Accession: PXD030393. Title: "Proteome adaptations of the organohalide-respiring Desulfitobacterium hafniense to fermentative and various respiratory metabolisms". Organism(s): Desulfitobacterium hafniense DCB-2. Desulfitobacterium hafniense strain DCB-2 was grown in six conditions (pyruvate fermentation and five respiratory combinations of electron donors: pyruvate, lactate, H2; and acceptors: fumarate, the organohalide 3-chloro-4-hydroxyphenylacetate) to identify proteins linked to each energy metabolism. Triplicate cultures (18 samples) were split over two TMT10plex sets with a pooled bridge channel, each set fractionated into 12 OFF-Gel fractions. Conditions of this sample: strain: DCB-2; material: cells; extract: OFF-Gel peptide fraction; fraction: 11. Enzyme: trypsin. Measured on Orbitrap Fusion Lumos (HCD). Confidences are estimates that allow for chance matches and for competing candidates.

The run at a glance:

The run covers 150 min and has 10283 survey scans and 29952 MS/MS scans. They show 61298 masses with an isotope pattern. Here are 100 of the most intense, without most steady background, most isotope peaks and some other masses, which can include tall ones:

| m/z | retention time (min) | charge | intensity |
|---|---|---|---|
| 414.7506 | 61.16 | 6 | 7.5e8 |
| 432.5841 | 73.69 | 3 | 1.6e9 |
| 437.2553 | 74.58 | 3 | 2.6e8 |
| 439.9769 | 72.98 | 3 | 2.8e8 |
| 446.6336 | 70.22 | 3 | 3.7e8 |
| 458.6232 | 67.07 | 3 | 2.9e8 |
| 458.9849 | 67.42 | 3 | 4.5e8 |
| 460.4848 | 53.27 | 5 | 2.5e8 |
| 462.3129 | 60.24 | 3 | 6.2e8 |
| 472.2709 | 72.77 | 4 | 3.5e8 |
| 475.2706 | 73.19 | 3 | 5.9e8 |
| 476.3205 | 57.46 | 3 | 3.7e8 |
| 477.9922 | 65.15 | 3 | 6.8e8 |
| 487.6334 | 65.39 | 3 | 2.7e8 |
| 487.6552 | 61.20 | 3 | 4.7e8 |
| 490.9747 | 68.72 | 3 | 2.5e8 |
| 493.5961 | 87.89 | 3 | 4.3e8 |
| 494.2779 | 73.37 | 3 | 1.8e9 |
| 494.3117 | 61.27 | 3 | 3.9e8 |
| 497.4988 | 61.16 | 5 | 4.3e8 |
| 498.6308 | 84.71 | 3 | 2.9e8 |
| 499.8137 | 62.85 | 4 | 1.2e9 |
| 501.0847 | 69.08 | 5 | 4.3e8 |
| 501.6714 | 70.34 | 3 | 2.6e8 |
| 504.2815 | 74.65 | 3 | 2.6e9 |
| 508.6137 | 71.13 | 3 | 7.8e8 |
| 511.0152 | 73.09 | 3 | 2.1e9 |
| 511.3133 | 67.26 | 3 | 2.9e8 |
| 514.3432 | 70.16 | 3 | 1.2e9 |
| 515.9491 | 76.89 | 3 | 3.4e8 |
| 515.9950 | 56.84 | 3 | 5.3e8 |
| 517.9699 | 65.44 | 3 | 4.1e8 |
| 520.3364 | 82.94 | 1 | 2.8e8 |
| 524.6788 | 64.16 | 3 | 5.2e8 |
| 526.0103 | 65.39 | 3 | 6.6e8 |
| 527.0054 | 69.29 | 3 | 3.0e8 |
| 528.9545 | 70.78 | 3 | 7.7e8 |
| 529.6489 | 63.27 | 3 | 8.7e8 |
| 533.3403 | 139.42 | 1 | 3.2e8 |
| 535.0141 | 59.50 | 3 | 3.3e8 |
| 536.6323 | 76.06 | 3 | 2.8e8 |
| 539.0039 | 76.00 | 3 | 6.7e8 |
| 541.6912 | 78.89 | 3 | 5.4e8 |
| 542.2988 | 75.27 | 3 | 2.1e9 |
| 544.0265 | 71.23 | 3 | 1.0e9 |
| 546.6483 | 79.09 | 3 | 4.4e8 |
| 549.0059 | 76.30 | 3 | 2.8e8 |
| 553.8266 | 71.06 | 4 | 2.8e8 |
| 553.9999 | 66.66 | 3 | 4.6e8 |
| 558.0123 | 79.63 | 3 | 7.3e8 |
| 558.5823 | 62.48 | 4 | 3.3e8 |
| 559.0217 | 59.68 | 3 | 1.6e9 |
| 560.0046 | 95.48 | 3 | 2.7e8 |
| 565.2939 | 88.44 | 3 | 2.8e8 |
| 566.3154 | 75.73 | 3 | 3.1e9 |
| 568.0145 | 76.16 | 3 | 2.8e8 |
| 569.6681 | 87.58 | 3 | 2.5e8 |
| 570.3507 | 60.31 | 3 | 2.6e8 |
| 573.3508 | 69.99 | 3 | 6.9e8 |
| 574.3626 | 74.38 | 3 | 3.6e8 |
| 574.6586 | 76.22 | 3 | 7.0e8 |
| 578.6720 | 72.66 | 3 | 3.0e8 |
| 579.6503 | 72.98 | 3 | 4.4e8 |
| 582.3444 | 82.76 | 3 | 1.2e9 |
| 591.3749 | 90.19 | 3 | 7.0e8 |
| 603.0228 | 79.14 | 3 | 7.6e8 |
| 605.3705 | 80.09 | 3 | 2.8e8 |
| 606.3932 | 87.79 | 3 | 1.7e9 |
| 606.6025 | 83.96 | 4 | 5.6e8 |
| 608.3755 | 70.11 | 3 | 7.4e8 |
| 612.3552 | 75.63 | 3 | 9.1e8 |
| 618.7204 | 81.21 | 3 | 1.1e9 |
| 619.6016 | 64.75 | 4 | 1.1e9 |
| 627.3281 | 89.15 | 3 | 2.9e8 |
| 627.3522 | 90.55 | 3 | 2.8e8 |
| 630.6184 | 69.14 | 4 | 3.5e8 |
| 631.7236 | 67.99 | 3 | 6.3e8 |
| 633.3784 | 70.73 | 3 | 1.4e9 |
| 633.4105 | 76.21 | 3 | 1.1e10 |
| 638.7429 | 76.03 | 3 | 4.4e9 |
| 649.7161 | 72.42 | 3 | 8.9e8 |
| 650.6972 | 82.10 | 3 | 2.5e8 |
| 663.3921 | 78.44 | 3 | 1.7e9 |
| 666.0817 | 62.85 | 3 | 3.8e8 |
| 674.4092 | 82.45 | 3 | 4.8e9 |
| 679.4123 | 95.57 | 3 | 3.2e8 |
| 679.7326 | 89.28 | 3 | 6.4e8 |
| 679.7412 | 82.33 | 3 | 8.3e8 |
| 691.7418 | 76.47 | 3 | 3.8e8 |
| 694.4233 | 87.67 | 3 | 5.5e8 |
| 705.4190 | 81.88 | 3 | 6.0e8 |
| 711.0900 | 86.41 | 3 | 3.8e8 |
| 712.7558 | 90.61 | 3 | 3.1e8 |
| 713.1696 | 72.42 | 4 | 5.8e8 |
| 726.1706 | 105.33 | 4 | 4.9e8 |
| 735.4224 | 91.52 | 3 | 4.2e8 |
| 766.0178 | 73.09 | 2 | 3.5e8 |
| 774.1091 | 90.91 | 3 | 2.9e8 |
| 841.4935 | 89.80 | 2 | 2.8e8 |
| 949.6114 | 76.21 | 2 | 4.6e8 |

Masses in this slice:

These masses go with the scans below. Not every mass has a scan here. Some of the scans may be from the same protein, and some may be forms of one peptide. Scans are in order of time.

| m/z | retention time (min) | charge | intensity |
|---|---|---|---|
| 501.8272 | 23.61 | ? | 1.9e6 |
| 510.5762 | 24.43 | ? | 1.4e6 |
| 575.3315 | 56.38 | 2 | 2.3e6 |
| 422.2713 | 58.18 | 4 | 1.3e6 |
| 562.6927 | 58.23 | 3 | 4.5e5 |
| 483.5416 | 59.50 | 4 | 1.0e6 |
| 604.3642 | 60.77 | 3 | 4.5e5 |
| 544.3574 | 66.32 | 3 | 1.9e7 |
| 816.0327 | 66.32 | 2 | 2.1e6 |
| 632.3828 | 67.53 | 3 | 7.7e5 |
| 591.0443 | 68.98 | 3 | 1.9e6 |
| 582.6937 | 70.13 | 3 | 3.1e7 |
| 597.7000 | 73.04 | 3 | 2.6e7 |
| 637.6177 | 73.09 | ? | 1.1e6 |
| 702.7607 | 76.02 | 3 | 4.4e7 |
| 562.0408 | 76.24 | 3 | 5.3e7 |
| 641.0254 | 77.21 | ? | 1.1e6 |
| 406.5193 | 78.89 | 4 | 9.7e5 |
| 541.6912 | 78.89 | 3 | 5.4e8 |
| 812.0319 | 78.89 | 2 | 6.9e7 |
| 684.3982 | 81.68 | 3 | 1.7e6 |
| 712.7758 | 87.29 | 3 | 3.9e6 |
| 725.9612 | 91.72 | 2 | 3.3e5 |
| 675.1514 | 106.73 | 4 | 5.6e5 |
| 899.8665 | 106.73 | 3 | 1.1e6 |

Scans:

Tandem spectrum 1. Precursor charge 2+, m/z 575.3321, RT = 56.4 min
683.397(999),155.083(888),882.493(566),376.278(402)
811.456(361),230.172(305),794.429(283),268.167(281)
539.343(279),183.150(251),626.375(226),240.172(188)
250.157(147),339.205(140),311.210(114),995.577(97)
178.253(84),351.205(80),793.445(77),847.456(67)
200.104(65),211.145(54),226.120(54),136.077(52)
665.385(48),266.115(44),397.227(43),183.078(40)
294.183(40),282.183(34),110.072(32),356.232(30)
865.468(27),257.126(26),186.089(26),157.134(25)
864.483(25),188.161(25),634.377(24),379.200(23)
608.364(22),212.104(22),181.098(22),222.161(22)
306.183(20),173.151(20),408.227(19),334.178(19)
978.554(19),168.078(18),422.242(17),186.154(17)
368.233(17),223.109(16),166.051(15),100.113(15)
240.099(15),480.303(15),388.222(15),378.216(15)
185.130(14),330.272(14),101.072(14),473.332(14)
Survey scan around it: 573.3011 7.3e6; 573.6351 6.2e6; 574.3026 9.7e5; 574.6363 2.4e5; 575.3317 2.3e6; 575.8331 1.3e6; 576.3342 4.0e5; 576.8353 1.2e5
Possible identities:
1. GPIAQGSYK[TMT6plex], probability 99%
Identified fragments:
683.397 y4
155.083 b2
882.493 y6
376.278 y1
811.456 y5
230.172 whole tag
794.429 y5-NH3
268.167 b3
539.343 y2
183.150 internal-PI-CO
626.375 y3
240.172 a3
250.157 b3-H2O
339.205 b4
311.210 a4
995.577 y7
793.445 y5-H2O
200.104 internal-AQ
211.145 internal-PI
136.077 Imm-Y
665.385 y4-H2O
397.227 y5-H2O++
282.183 internal-PIA
865.468 y6-NH3
257.126 internal-AQG
186.089 internal-QG
157.134 internal-IA-CO
864.483 y6-H2O
608.364 y3-H2O
978.554 y7-NH3
185.130 internal-IA
101.072 Imm-Q

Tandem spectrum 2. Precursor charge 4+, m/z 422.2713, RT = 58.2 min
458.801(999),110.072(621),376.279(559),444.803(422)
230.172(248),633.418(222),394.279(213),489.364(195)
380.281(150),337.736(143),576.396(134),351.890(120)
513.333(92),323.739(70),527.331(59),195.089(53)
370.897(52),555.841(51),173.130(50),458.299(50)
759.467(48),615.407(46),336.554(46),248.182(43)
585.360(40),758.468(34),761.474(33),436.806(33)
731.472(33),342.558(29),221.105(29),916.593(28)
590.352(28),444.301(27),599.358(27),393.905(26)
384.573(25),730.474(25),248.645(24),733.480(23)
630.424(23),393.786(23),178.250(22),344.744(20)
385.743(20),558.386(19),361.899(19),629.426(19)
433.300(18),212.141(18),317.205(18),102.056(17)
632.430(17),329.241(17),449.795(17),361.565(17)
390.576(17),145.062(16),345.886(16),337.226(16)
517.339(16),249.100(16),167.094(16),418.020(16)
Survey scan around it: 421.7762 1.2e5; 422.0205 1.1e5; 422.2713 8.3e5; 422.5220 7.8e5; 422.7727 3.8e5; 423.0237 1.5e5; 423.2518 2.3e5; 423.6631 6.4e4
Possible identities:
1. [TMT6plex]-SK[TMT6plex]LEHGSIK[TMT6plex], probability 99%
Identified fragments:
458.801 b4++
110.072 Imm-H
376.279 y1
230.172 whole tag
633.418 y4
394.279 b3++
489.364 y2
337.736 b2++
576.396 y3
351.890 b5+++
527.331 b5++
195.089 internal-HG
370.897 b6+++
555.841 b6++
615.407 y4-H2O
916.593 b4
590.352 b7-H2O++
599.358 b7++
385.743 y5++
558.386 y3-H2O
317.205 b1
102.056 Imm-E
449.795 b4-H2O++
145.062 internal-GS
167.094 internal-HG-CO
418.020 precursor-NH3++++

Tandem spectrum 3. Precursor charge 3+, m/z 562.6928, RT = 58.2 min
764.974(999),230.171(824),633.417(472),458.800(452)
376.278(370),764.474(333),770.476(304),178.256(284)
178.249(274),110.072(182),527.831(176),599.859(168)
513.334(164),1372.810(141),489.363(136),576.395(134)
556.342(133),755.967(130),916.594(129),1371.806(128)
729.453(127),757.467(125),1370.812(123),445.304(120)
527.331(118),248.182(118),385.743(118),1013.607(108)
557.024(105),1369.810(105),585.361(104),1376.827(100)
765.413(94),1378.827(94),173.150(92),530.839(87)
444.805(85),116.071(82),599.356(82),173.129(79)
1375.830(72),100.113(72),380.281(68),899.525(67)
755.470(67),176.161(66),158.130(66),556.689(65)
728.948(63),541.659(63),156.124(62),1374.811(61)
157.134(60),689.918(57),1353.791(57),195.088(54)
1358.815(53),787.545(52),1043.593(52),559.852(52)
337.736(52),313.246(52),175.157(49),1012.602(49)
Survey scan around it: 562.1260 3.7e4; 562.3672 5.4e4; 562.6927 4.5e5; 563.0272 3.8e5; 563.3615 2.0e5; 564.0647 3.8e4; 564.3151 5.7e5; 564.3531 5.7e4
Same neutral mass as scan 2, at another charge and at about the same time. The peaks in common include scan 2's b4++, b5++, b7++, y1, y2, y3, y4 and y5++.
Possible identities:
1. [TMT6plex]-SK[TMT6plex]LEHGSIK[TMT6plex], probability 99%
Identified fragments:
230.171 whole tag
633.417 y4
458.800 b4++
376.278 y1
770.476 y5
110.072 Imm-H
489.363 y2
576.395 y3
916.594 b4
527.331 b5++
385.743 y5++
557.024 precursor-H2O+++ isotope
599.356 b7++
899.525 y6
556.689 precursor-H2O+++
787.545 b3
337.736 b2++
1012.602 y7

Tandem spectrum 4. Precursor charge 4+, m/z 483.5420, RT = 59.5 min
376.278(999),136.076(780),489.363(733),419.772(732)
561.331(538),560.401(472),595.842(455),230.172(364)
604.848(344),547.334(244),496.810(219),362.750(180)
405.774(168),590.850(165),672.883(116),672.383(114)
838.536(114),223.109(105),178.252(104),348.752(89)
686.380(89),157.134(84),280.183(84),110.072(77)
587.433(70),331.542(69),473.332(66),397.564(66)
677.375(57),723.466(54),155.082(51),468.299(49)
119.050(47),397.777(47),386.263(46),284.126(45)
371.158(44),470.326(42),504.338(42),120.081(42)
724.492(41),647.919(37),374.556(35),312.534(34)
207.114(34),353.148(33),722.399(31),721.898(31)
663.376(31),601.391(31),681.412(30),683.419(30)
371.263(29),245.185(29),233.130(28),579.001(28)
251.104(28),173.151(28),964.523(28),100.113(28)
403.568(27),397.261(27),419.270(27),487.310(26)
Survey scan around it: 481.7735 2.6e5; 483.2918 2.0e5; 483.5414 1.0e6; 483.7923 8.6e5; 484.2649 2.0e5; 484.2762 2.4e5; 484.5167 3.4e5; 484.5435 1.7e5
Possible identities:
1. [TMT6plex]-K[TMT6plex]HNPGESYALK[TMT6plex], probability 99%
Identified fragments:
376.278 y1
136.076 Imm-Y
489.363 y2
419.772 b3++
561.331 b6++
560.401 y3
595.842 b7-H2O++
230.172 whole tag
604.848 b7++
496.810 b5++
362.750 b2++
838.536 b3
223.109 internal-SY-CO
686.380 b8++
280.183 b3+++
110.072 Imm-H
587.433 b1
331.542 b5+++
677.375 b8-H2O++
723.466 y4
155.082 internal-PG
468.299 b4++
284.126 internal-PGE
371.158 internal-PGES
724.492 b2
374.556 b6+++
312.534 b4+++
722.399 b9++ isotope
721.898 b9++
245.185 y2++
251.104 internal-SY
403.568 b7+++

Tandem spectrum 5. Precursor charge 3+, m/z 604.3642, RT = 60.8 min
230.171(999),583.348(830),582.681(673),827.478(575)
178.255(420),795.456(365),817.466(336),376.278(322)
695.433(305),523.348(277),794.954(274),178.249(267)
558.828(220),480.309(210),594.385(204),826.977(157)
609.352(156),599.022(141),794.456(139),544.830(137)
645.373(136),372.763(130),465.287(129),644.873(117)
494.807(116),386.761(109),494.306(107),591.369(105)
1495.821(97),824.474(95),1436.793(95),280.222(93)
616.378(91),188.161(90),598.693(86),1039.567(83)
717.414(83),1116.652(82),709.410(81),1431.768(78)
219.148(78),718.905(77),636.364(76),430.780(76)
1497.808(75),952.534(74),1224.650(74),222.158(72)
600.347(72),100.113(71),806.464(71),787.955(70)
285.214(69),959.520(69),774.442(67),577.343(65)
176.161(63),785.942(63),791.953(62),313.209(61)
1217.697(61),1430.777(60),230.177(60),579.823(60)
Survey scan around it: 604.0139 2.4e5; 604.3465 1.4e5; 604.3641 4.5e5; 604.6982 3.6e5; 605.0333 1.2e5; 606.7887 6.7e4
Possible identities:
1. [TMT6plex]-K[TMT6plex]GQSQETAFK[TMT6plex], probability 99%
Identified fragments:
230.171 whole tag
376.278 y1
695.433 y4
523.348 y2
558.828 b6++
594.385 y3
609.352 b7++
599.022 precursor-NH3+++ isotope
645.373 b8++ isotope
644.873 b8++
494.807 b5++ isotope
386.761 b3++
494.306 b5++
824.474 y5
598.693 precursor-NH3+++
1039.567 y7
1116.652 b6
952.534 y6
1224.650 y9
600.347 b7-H2O++
806.464 y5-H2O
1217.697 b7

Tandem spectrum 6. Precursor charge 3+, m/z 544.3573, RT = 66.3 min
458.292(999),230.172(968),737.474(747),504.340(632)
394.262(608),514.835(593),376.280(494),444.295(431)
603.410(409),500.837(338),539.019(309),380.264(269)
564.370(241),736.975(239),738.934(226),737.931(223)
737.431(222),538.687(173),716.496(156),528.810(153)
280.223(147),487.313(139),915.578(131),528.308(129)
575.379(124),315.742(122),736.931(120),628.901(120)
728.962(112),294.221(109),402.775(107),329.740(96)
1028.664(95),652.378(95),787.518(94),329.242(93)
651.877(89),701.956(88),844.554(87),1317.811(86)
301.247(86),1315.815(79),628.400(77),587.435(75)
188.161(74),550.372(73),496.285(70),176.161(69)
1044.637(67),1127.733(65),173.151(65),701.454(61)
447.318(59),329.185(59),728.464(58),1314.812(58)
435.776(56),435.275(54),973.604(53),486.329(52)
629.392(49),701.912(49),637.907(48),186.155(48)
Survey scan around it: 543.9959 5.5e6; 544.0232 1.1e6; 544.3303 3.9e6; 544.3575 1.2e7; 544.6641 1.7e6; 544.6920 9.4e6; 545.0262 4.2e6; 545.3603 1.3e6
Possible identities:
1. [TMT6plex]-K[TMT6plex]AEQLVQK[TMT6plex], probability 99%
Identified fragments:
458.292 b4++
230.172 whole tag
504.340 y2
394.262 b3++
514.835 b5++
376.280 y1
603.410 y3
539.019 precursor-NH3+++ isotope
564.370 b6++
538.687 precursor-NH3+++
716.496 y4
487.313 y2-NH3
915.578 b4
294.221 b1++
329.740 b2++
1028.664 b5
787.518 b3
844.554 y5
628.400 b7++
587.435 b1
1044.637 y7
1127.733 b6
973.604 y6
486.329 y2-H2O

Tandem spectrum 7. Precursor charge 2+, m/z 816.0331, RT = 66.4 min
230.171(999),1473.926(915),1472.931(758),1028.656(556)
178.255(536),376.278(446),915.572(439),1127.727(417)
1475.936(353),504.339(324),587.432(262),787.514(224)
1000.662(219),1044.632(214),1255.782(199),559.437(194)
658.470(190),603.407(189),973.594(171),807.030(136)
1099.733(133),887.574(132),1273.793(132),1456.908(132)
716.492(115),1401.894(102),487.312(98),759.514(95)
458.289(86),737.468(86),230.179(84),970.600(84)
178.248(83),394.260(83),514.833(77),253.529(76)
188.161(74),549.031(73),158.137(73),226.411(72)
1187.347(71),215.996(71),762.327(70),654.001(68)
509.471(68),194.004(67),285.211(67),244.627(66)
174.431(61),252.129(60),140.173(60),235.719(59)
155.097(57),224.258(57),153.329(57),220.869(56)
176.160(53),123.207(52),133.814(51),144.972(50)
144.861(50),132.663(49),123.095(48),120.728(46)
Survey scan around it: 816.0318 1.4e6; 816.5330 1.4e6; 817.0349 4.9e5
Same neutral mass as scan 6, at another charge and at about the same time. Recurring here: scan 6's b5++, b6, y1, y2, y3, y4, y6 and y7.
Possible identities:
1. [TMT6plex]-K[TMT6plex]AEQLVQK[TMT6plex], probability 99%
Identified fragments:
230.171 whole tag
1028.656 b5
376.278 y1
915.572 b4
1127.727 b6
504.339 y2
587.432 b1
787.514 b3
1000.662 a5
1044.632 y7
1255.782 b7
559.437 a1
658.470 b2
603.407 y3
973.594 y6
807.030 precursor-H2O++
1099.733 a6
887.574 a4
716.492 y4
487.312 y2-NH3
759.514 a3
458.289 b4++
514.833 b5++

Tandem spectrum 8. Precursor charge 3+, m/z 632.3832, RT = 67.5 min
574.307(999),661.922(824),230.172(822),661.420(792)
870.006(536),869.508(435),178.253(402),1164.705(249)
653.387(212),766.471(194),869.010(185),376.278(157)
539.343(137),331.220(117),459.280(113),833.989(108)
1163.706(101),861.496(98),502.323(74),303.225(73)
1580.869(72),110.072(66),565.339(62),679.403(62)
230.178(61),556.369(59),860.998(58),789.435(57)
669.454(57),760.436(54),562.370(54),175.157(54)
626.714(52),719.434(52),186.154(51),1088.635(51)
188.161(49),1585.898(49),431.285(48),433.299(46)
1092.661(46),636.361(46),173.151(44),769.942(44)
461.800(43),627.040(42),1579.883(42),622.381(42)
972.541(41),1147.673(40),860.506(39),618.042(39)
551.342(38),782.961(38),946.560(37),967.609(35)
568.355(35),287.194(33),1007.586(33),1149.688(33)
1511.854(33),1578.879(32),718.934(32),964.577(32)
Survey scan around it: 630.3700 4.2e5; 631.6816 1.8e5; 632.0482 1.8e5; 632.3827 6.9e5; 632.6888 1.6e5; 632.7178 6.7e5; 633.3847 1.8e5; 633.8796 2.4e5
Possible identities:
1. [TMT6plex]-TQDPTK[TMT6plex]INYK[TMT6plex], probability 99%
Identified fragments:
574.307 b3
661.922 y7++ isotope
230.172 whole tag
661.420 y7++
653.387 y3
766.471 y4
376.278 y1
539.343 y2
331.220 b1
459.280 b2
303.225 a1
565.339 b6++
556.369 internal-PTK[TMT6plex]
669.454 internal-PTK[TMT6plex]I
760.436 b9++
562.370 y5++
626.714 precursor-NH3+++
719.434 y8++ isotope
431.285 a2
636.361 y3-NH3
782.961 y9++
946.560 internal-PTK[TMT6plex]INY
718.934 y8++

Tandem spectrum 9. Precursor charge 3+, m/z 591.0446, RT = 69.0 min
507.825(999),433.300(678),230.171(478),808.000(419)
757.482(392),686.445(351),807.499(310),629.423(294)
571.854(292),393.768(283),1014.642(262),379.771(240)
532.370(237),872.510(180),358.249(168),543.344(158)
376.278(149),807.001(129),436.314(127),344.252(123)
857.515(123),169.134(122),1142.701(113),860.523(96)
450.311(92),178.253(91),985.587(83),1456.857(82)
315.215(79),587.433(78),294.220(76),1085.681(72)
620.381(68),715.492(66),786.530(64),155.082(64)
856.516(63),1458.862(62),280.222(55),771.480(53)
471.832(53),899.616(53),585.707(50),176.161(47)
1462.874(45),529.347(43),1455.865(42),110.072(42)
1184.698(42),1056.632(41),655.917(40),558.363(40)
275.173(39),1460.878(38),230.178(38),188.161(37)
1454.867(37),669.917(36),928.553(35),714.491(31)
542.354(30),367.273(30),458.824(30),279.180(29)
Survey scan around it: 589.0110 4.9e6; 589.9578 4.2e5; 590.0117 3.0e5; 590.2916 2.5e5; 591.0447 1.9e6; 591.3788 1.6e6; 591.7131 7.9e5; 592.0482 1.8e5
Possible identities:
1. [TMT6plex]-K[TMT6plex]QALDAGPVGK[TMT6plex], probability 99%
Identified fragments:
507.825 b5++
433.300 y2
230.171 whole tag
757.482 y6
686.445 y5
629.423 y4
571.854 b7++
393.768 b3++
1014.642 b5
532.370 y3
872.510 y7
358.249 b2++
543.344 b6++
376.278 y1
1142.701 b7
450.311 b4++
985.587 y8
315.215 y4++
587.433 b1
294.220 b1++
1085.681 b6
620.381 b8++
715.492 b2
786.530 b3
155.082 internal-GP
899.616 b4
1184.698 y10
1056.632 y9
669.917 b9++

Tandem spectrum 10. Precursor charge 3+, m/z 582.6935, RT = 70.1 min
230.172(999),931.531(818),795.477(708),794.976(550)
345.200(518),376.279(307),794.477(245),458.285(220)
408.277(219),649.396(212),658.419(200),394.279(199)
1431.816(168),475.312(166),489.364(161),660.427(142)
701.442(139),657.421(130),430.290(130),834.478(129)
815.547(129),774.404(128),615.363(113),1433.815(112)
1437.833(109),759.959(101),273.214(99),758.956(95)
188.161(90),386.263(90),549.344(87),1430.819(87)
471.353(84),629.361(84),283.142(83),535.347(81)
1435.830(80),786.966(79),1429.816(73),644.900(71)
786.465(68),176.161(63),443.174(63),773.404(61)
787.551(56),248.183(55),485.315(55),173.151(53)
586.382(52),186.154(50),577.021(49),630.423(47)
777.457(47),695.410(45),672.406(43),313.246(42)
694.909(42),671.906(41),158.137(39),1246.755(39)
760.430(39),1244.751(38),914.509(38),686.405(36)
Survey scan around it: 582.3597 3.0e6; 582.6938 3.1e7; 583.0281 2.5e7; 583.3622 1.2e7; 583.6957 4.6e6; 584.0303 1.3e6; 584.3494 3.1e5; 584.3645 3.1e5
Possible identities:
1. [TMT6plex]-DLK[TMT6plex]PGQC[Carbamidomethyl]LK[TMT6plex], probability 99%
Identified fragments:
230.172 whole tag
931.531 y6
345.200 b1
376.279 y1
458.285 b2
408.277 b3++
649.396 y3
489.364 y2
701.442 y8++
430.290 a2
834.478 y5
815.547 b3
549.344 b6++
471.353 y2-H2O
629.361 b7++
283.142 internal-PGQ
644.900 y7++
443.174 internal-PGQC[Carbamidomethyl]
787.551 a3
485.315 b5++
577.021 precursor-NH3+++
777.457 y4
760.430 y4-NH3
914.509 y6-NH3

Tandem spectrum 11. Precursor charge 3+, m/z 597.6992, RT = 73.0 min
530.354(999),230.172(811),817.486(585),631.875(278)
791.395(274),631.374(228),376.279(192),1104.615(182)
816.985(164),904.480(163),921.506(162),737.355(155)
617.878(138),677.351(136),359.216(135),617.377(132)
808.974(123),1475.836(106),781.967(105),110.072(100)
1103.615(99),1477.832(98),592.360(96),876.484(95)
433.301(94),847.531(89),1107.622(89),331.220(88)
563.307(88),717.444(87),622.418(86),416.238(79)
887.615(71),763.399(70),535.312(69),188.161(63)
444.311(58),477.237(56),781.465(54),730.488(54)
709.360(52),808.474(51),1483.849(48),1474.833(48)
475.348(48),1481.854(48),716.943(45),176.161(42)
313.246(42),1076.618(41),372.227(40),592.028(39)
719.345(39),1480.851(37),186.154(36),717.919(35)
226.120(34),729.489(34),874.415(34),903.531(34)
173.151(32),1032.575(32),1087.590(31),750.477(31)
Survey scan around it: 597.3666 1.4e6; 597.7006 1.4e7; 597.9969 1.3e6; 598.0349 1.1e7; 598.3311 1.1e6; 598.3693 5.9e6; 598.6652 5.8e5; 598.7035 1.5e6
Possible identities:
1. [TMT6plex]-EGFNNLK[TMT6plex]PGK[TMT6plex], probability 99%
Identified fragments:
530.354 y3
230.172 whole tag
631.875 b7++ isotope
791.395 b5
631.374 b7++
376.279 y1
904.480 b6
677.351 b4
359.216 b1
876.484 a6
433.301 y2
331.220 a1
563.307 b3
416.238 b2
887.615 y4
763.399 a5
535.312 a3
444.311 y4++
716.943 y9++
592.028 precursor-NH3+++

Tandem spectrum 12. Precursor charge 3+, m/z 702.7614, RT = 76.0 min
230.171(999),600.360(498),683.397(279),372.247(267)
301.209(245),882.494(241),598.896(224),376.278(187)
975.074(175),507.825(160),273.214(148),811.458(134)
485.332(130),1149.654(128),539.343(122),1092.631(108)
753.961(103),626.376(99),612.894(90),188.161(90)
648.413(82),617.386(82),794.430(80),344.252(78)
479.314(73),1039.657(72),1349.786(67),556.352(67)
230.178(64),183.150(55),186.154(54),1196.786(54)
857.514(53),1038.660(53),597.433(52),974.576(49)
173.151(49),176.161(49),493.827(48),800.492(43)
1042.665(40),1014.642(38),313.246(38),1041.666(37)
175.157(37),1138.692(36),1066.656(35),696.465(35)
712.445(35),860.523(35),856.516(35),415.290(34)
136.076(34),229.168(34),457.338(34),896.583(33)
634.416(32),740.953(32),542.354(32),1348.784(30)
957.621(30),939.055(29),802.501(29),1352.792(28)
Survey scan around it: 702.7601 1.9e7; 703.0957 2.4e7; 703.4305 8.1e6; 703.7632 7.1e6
Against scan 1, the neutral mass is about 956.61 Da heavier. The peaks in common include that scan's y1, y2, y3, y4, y5 and y6.
Possible identities:
1. [TMT6plex]-AALDK[TMT6plex]GPIAQGSYK[TMT6plex], probability 99%
Identified fragments:
230.171 whole tag
600.360 b4
683.397 y4
372.247 b2
301.209 b1
882.494 y6
376.278 y1
507.825 b6++
273.214 a1
811.458 y5
485.332 b3
1149.654 y9
539.343 y2
1092.631 y8
753.961 y10++
626.376 y3
612.894 b8++
648.413 b9++
794.430 y5-NH3
344.252 a2
479.314 b5++
556.352 b7++
1014.642 b6
712.445 b10++
415.290 internal-K[TMT6plex]G
136.076 Imm-Y
457.338 a3
740.953 b11++
957.621 b5

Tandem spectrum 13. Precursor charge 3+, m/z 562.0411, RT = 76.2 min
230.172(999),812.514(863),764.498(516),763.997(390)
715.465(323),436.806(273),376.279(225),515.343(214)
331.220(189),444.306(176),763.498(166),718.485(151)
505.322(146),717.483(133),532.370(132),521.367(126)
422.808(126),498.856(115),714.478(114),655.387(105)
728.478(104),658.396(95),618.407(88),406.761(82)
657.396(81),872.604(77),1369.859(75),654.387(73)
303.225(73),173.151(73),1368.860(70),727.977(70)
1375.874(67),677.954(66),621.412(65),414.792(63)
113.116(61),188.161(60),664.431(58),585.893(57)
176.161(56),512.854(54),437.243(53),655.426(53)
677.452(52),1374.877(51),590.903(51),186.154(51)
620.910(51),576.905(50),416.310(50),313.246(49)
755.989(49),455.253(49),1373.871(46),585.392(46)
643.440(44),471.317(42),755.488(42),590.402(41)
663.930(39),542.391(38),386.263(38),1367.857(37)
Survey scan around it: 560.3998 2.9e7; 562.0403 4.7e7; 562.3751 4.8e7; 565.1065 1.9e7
Possible identities:
1. [TMT6plex]-TLAK[TMT6plex]PPLEK[TMT6plex], probability 99%
Identified fragments:
230.172 whole tag
812.514 y5
715.465 y4
436.806 b4++
376.279 y1
515.343 b3
331.220 b1
444.306 b2
505.322 y2
618.407 y3
406.761 y5++
872.604 b4
303.225 a1
677.954 y8++ isotope
621.412 y7++ isotope
585.893 y6++ isotope
437.243 internal-PPLE
677.452 y8++
590.903 b7++ isotope
620.910 y7++
416.310 a2
585.392 y6++
590.402 b7++
542.391 internal-LAK[TMT6plex]

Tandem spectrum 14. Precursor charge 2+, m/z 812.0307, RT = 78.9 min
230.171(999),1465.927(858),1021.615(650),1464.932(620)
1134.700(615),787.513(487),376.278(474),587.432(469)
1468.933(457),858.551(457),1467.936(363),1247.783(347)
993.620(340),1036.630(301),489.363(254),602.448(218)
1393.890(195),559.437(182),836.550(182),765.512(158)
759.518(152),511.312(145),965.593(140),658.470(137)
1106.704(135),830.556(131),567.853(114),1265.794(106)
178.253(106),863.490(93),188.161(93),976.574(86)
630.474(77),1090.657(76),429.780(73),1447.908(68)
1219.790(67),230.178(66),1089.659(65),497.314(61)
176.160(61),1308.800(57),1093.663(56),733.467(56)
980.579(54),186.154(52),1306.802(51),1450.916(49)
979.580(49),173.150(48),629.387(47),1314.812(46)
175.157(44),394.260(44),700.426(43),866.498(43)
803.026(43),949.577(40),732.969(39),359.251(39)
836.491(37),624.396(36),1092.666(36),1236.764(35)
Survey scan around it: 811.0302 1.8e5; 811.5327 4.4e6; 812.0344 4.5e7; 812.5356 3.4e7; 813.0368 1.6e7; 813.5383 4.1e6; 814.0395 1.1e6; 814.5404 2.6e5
Possible identities:
1. [TMT6plex]-K[TMT6plex]AEAYLLK[TMT6plex], probability 99%
Identified fragments:
230.171 whole tag
1021.615 b5
1134.700 b6
787.513 b3
376.278 y1
587.432 b1
858.551 b4
1247.783 b7
993.620 a5
1036.630 y7
489.363 y2
602.448 y3
559.437 a1
836.550 y5
765.512 y4
759.518 a3
511.312 b5++
965.593 y6
658.470 b2
1106.704 a6
830.556 a4
567.853 b6++
630.474 a2
429.780 b4++
1219.790 a7
803.026 precursor-H2O++
359.251 y1-NH3
624.396 b7++

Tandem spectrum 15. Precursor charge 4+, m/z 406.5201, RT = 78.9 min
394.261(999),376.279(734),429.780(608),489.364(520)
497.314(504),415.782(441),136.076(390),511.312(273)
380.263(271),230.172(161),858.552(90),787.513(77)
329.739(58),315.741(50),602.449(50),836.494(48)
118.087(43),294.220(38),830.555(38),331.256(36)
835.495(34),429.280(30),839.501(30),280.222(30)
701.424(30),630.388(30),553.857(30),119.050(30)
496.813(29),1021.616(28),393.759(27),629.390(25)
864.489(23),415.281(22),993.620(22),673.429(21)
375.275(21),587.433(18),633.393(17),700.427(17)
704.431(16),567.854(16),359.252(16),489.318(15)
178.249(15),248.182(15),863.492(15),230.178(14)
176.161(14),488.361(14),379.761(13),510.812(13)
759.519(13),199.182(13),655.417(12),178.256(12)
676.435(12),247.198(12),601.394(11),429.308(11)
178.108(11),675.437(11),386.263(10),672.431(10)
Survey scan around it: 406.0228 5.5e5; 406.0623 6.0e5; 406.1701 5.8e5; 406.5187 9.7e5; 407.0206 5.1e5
Same neutral mass as scan 14, at another charge and at about the same time. Recurring here: that scan's b4, b4++, b5, b5++, b6++, y1, y2 and y3.
Possible identities:
1. [TMT6plex]-K[TMT6plex]AEAYLLK[TMT6plex], probability 99%
Identified fragments:
394.261 b3++
376.279 y1
429.780 b4++
489.364 y2
136.076 Imm-Y
511.312 b5++
230.172 whole tag
858.552 b4
787.513 b3
329.739 b2++
602.449 y3
294.220 b1++
830.555 a4
1021.616 b5
993.620 a5
587.433 b1
567.854 b6++
359.252 y1-NH3
759.519 a3

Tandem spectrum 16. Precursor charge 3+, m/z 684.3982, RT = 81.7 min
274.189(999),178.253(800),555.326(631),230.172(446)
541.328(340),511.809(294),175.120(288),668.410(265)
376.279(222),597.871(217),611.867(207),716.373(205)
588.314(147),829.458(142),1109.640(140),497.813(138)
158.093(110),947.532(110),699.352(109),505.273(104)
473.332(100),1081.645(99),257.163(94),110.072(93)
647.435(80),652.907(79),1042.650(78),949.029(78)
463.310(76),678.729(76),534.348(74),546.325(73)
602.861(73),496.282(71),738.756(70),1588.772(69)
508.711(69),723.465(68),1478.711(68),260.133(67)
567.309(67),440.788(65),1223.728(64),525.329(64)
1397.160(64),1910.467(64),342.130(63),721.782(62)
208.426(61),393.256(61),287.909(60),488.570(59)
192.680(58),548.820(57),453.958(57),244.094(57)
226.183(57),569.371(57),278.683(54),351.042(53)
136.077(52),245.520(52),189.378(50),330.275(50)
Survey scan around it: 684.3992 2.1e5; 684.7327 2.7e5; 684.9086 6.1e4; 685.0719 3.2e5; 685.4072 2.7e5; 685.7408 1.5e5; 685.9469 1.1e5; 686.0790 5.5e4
Possible identities:
1. [TMT6plex]-K[TMT6plex]GTYNSIIQAAGDVR, probability 95%
Identified fragments:
274.189 y2
555.326 b6++
230.172 whole tag
511.809 b5++
175.120 y1
668.410 b8++
611.867 b7++
716.373 y7
588.314 y6
829.458 y8
1109.640 b6
158.093 y1-NH3
699.352 y7-NH3
1081.645 a6
257.163 y2-NH3
678.729 precursor-NH3+++
546.325 b6-H2O++
602.861 b7-H2O++
244.094 internal-AGD
136.077 Imm-Y

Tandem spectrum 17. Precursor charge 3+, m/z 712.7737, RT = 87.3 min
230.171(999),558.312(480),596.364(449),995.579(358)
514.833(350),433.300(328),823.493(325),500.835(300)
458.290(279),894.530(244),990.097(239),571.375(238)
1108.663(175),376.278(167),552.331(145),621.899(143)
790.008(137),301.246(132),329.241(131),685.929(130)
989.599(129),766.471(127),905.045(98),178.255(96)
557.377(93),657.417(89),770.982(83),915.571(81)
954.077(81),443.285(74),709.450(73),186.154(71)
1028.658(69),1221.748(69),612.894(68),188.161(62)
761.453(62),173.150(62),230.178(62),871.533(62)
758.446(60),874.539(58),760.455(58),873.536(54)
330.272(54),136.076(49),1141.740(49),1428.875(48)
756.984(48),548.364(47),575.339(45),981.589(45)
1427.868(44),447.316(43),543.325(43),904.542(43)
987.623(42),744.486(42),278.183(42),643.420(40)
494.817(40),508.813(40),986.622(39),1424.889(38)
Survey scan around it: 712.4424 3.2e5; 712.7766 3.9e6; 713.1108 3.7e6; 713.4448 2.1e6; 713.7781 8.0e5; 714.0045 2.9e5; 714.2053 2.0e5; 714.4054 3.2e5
Possible identities:
1. [TMT6plex]-VNDK[TMT6plex]IITAGGIYGK[TMT6plex], probability 99%
Identified fragments:
230.171 whole tag
558.312 b3
596.364 y3
995.579 y8
514.833 b5++
433.300 y2
823.493 y6
458.290 b4++
894.530 y7
571.375 b6++
1108.663 y9
376.278 y1
621.899 b7++
790.008 y11++
301.246 a1
329.241 b1
685.929 b9++
766.471 y5
657.417 b8++
770.982 b11++
915.571 b4
443.285 b2
709.450 y4
1028.658 b5
1221.748 y10
612.894 b7-H2O++
136.076 Imm-Y
1141.740 b6
1428.875 b10 isotope
1427.868 b10
904.542 y13++

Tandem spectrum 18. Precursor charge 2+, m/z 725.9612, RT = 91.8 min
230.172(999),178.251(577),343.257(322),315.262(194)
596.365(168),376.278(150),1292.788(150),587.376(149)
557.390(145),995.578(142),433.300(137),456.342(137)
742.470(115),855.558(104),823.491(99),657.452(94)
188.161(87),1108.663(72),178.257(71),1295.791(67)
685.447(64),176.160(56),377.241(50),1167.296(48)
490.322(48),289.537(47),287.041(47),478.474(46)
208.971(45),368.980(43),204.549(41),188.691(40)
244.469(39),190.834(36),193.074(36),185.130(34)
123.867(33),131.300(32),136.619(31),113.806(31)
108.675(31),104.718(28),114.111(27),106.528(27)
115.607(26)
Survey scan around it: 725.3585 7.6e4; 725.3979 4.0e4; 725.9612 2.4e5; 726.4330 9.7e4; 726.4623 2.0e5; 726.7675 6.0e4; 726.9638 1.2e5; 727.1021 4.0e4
Compared with scan 17, this peptide measures about 685.39 Da lighter. The peaks in common include that scan's y1, y2, y3, y6, y8 and y9. Moved by the same mass: scan 17's b5 to 343.257 (b1 here), b6 to 456.342 (b2 here), b10 to 742.470 (b6 here).
Possible identities:
1. [TMT6plex]-IITAGGIYGK[TMT6plex], probability 99%
Identified fragments:
230.172 whole tag
343.257 b1
315.262 a1
596.365 y3
376.278 y1
557.390 b3
995.578 y8
433.300 y2
456.342 b2
742.470 b6
855.558 b7
823.491 y6
657.452 a5
1108.663 y9
685.447 b5

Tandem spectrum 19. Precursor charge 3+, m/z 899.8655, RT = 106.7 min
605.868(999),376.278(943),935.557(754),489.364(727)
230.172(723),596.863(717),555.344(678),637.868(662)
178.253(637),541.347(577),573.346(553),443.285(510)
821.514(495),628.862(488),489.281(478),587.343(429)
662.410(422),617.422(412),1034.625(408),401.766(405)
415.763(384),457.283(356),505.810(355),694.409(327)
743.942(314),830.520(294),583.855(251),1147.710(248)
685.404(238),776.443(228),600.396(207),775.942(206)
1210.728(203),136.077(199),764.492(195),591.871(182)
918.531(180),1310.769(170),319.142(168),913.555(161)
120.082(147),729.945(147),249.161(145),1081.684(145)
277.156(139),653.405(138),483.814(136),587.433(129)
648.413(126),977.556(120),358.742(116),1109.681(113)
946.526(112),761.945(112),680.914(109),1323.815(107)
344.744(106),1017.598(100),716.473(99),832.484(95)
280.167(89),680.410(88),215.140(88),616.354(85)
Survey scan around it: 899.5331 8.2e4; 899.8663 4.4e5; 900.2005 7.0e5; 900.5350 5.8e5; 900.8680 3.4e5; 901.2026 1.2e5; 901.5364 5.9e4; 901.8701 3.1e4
Possible identities:
1. [TMT6plex]-K[TMT6plex]ENM[Oxidation]PVTIYLVNGFQLK[TMT6plex], probability 99%
Identified fragments:
376.278 y1
935.557 y6
489.364 y2
230.172 whole tag
637.868 b7++
821.514 y5
628.862 b7-H2O++
489.281 b4++
587.343 b6++
617.422 y3
1034.625 y7
415.763 b3++
694.409 b8++
830.520 b3
1147.710 y8
685.404 b8-H2O++
776.443 b9++ isotope
600.396 y3-NH3
775.942 b9++
1210.728 b7-CH4SO
136.077 Imm-Y
764.492 y4
918.531 y6-NH3
1310.769 y9
319.142 internal-NGF
913.555 b4-CH4SO
120.082 Imm-F
249.161 internal-IY-CO
277.156 internal-IY
587.433 b1
977.556 b4
358.742 b2++
1109.681 b6-CH4SO
1323.815 b8-CH4SO
1017.598 y7-NH3
716.473 b2
832.484 b10++
215.140 internal-TI

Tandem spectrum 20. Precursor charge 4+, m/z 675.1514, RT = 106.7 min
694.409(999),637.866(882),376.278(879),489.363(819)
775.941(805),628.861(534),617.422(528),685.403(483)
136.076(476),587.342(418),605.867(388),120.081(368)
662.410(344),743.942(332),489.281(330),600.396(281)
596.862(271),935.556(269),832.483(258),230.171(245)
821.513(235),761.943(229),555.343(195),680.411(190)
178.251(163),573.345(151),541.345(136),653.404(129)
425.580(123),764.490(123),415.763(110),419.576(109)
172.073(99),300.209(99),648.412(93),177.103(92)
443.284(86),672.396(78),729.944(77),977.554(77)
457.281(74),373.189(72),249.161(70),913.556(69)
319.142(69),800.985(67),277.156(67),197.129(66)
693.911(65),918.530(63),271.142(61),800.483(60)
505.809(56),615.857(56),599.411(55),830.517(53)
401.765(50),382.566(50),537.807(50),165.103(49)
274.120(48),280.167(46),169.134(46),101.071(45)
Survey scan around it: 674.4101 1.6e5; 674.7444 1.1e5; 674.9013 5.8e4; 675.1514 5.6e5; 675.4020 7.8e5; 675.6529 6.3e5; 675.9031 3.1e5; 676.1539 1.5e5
The same neutral mass as scan 19, in a different charge state and at about the same time. Shared peaks include that scan's b9++, b10++, y1, y2, y3, y4, y5 and y6.
Possible identities:
1. [TMT6plex]-K[TMT6plex]ENM[Oxidation]PVTIYLVNGFQLK[TMT6plex], probability 99%
Identified fragments:
694.409 b8++
637.866 b7++
376.278 y1
489.363 y2
775.941 b9++
628.861 b7-H2O++
617.422 y3
685.403 b8-H2O++
136.076 Imm-Y
587.342 b6++
120.081 Imm-F
489.281 b4++
600.396 y3-NH3
935.556 y6
832.483 b10++
230.171 whole tag
821.513 y5
764.490 y4
415.763 b3++
172.073 internal-NG
977.554 b4
249.161 internal-IY-CO
913.556 b4-CH4SO
319.142 internal-NGF
277.156 internal-IY
197.129 internal-PV
918.530 y6-NH3
271.142 internal-VNG
599.411 y3-H2O
830.517 b3
537.807 b5++
169.134 internal-PV-CO
101.071 Imm-Q

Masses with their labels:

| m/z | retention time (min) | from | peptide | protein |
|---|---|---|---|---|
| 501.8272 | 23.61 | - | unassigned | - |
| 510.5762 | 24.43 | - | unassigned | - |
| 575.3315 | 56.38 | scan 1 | GPIAQGSYK[TMT6plex] | Major membrane immunogen, membrane-anchored lipoprotein (B8FP30) |
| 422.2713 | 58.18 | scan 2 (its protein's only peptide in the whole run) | [TMT6plex]-SK[TMT6plex]LEHGSIK[TMT6plex] | Transposase IS1634 family protein (B8FNX6) (rests on one peptide) |
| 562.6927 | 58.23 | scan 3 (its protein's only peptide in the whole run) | [TMT6plex]-SK[TMT6plex]LEHGSIK[TMT6plex] | Transposase IS1634 family protein (B8FNX6) (rests on one peptide) |
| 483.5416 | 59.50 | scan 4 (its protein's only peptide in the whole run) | [TMT6plex]-K[TMT6plex]HNPGESYALK[TMT6plex] | Diguanylate cyclase/phosphodiesterase with PAS/PAC sensor(S) (B8FWP7) (rests on one peptide) |
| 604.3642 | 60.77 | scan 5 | [TMT6plex]-K[TMT6plex]GQSQETAFK[TMT6plex] | Flagellar Assembly Protein A N-terminal region domain-containing protein (B8FTL6) |
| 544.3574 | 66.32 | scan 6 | [TMT6plex]-K[TMT6plex]AEQLVQK[TMT6plex] | topB |
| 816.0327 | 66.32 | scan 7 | [TMT6plex]-K[TMT6plex]AEQLVQK[TMT6plex] | topB |
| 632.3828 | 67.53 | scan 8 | [TMT6plex]-TQDPTK[TMT6plex]INYK[TMT6plex] | Major membrane immunogen, membrane-anchored lipoprotein (B8FP30) |
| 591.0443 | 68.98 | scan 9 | [TMT6plex]-K[TMT6plex]QALDAGPVGK[TMT6plex] | Major membrane immunogen, membrane-anchored lipoprotein (B8FP30) |
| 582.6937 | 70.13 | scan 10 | [TMT6plex]-DLK[TMT6plex]PGQC[Carbamidomethyl]LK[TMT6plex] | Flagellar Assembly Protein A N-terminal region domain-containing protein (B8FTL6) |
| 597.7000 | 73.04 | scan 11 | [TMT6plex]-EGFNNLK[TMT6plex]PGK[TMT6plex] | topB |
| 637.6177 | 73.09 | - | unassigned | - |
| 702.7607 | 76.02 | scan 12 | [TMT6plex]-AALDK[TMT6plex]GPIAQGSYK[TMT6plex] | Major membrane immunogen, membrane-anchored lipoprotein (B8FP30) |
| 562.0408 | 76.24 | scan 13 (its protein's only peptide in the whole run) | [TMT6plex]-TLAK[TMT6plex]PPLEK[TMT6plex] | DNA helicase RecQ (B8FYM8) (rests on one peptide) |
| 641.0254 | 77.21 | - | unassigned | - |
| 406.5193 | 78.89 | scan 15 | [TMT6plex]-K[TMT6plex]AEAYLLK[TMT6plex] | Major membrane immunogen, membrane-anchored lipoprotein (B8FP30) |
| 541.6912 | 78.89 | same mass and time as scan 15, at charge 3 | [TMT6plex]-K[TMT6plex]AEAYLLK[TMT6plex] | Major membrane immunogen, membrane-anchored lipoprotein (B8FP30) |
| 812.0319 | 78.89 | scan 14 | [TMT6plex]-K[TMT6plex]AEAYLLK[TMT6plex] | Major membrane immunogen, membrane-anchored lipoprotein (B8FP30) |
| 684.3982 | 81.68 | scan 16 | [TMT6plex]-K[TMT6plex]GTYNSIIQAAGDVR | Flagellar Assembly Protein A N-terminal region domain-containing protein (B8FTL6) |
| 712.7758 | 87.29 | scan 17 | [TMT6plex]-VNDK[TMT6plex]IITAGGIYGK[TMT6plex] | Preprotein translocase, YajC subunit (B8FQV1) |
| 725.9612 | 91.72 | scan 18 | [TMT6plex]-IITAGGIYGK[TMT6plex] | Preprotein translocase, YajC subunit (B8FQV1) |
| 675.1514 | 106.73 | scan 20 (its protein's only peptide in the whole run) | [TMT6plex]-K[TMT6plex]ENM[Oxidation]PVTIYLVNGFQLK[TMT6plex] | hfq (rests on one peptide) |
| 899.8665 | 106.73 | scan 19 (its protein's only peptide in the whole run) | [TMT6plex]-K[TMT6plex]ENM[Oxidation]PVTIYLVNGFQLK[TMT6plex] | hfq (rests on one peptide) |

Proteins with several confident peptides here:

- Scans 1, 8, 9, 12, 14 and 15: 5 peptides of Major membrane immunogen, membrane-anchored lipoprotein (Dhaf_1503, B8FP30). These scans cover residues 156-166, 242-249, 284-297 and 375-384 of its 415 residues.
- Scans 5, 10 and 16: 3 peptides of Flagellar Assembly Protein A N-terminal region domain-containing protein (Dhaf_4099, B8FTL6). These scans cover residues 53-62, 392-400 and 502-516 of its 598 residues.
- Scans 6, 7 and 11: 2 peptides of DNA topoisomerase 3 (topB, B8FZ29). These scans cover residues 142-151 and 243-250 of its 729 residues.
- Scans 17 and 18: 2 peptides of Preprotein translocase, YajC subunit (Dhaf_3621, B8FQV1). These scans cover residues 43-56 of its 118 residues.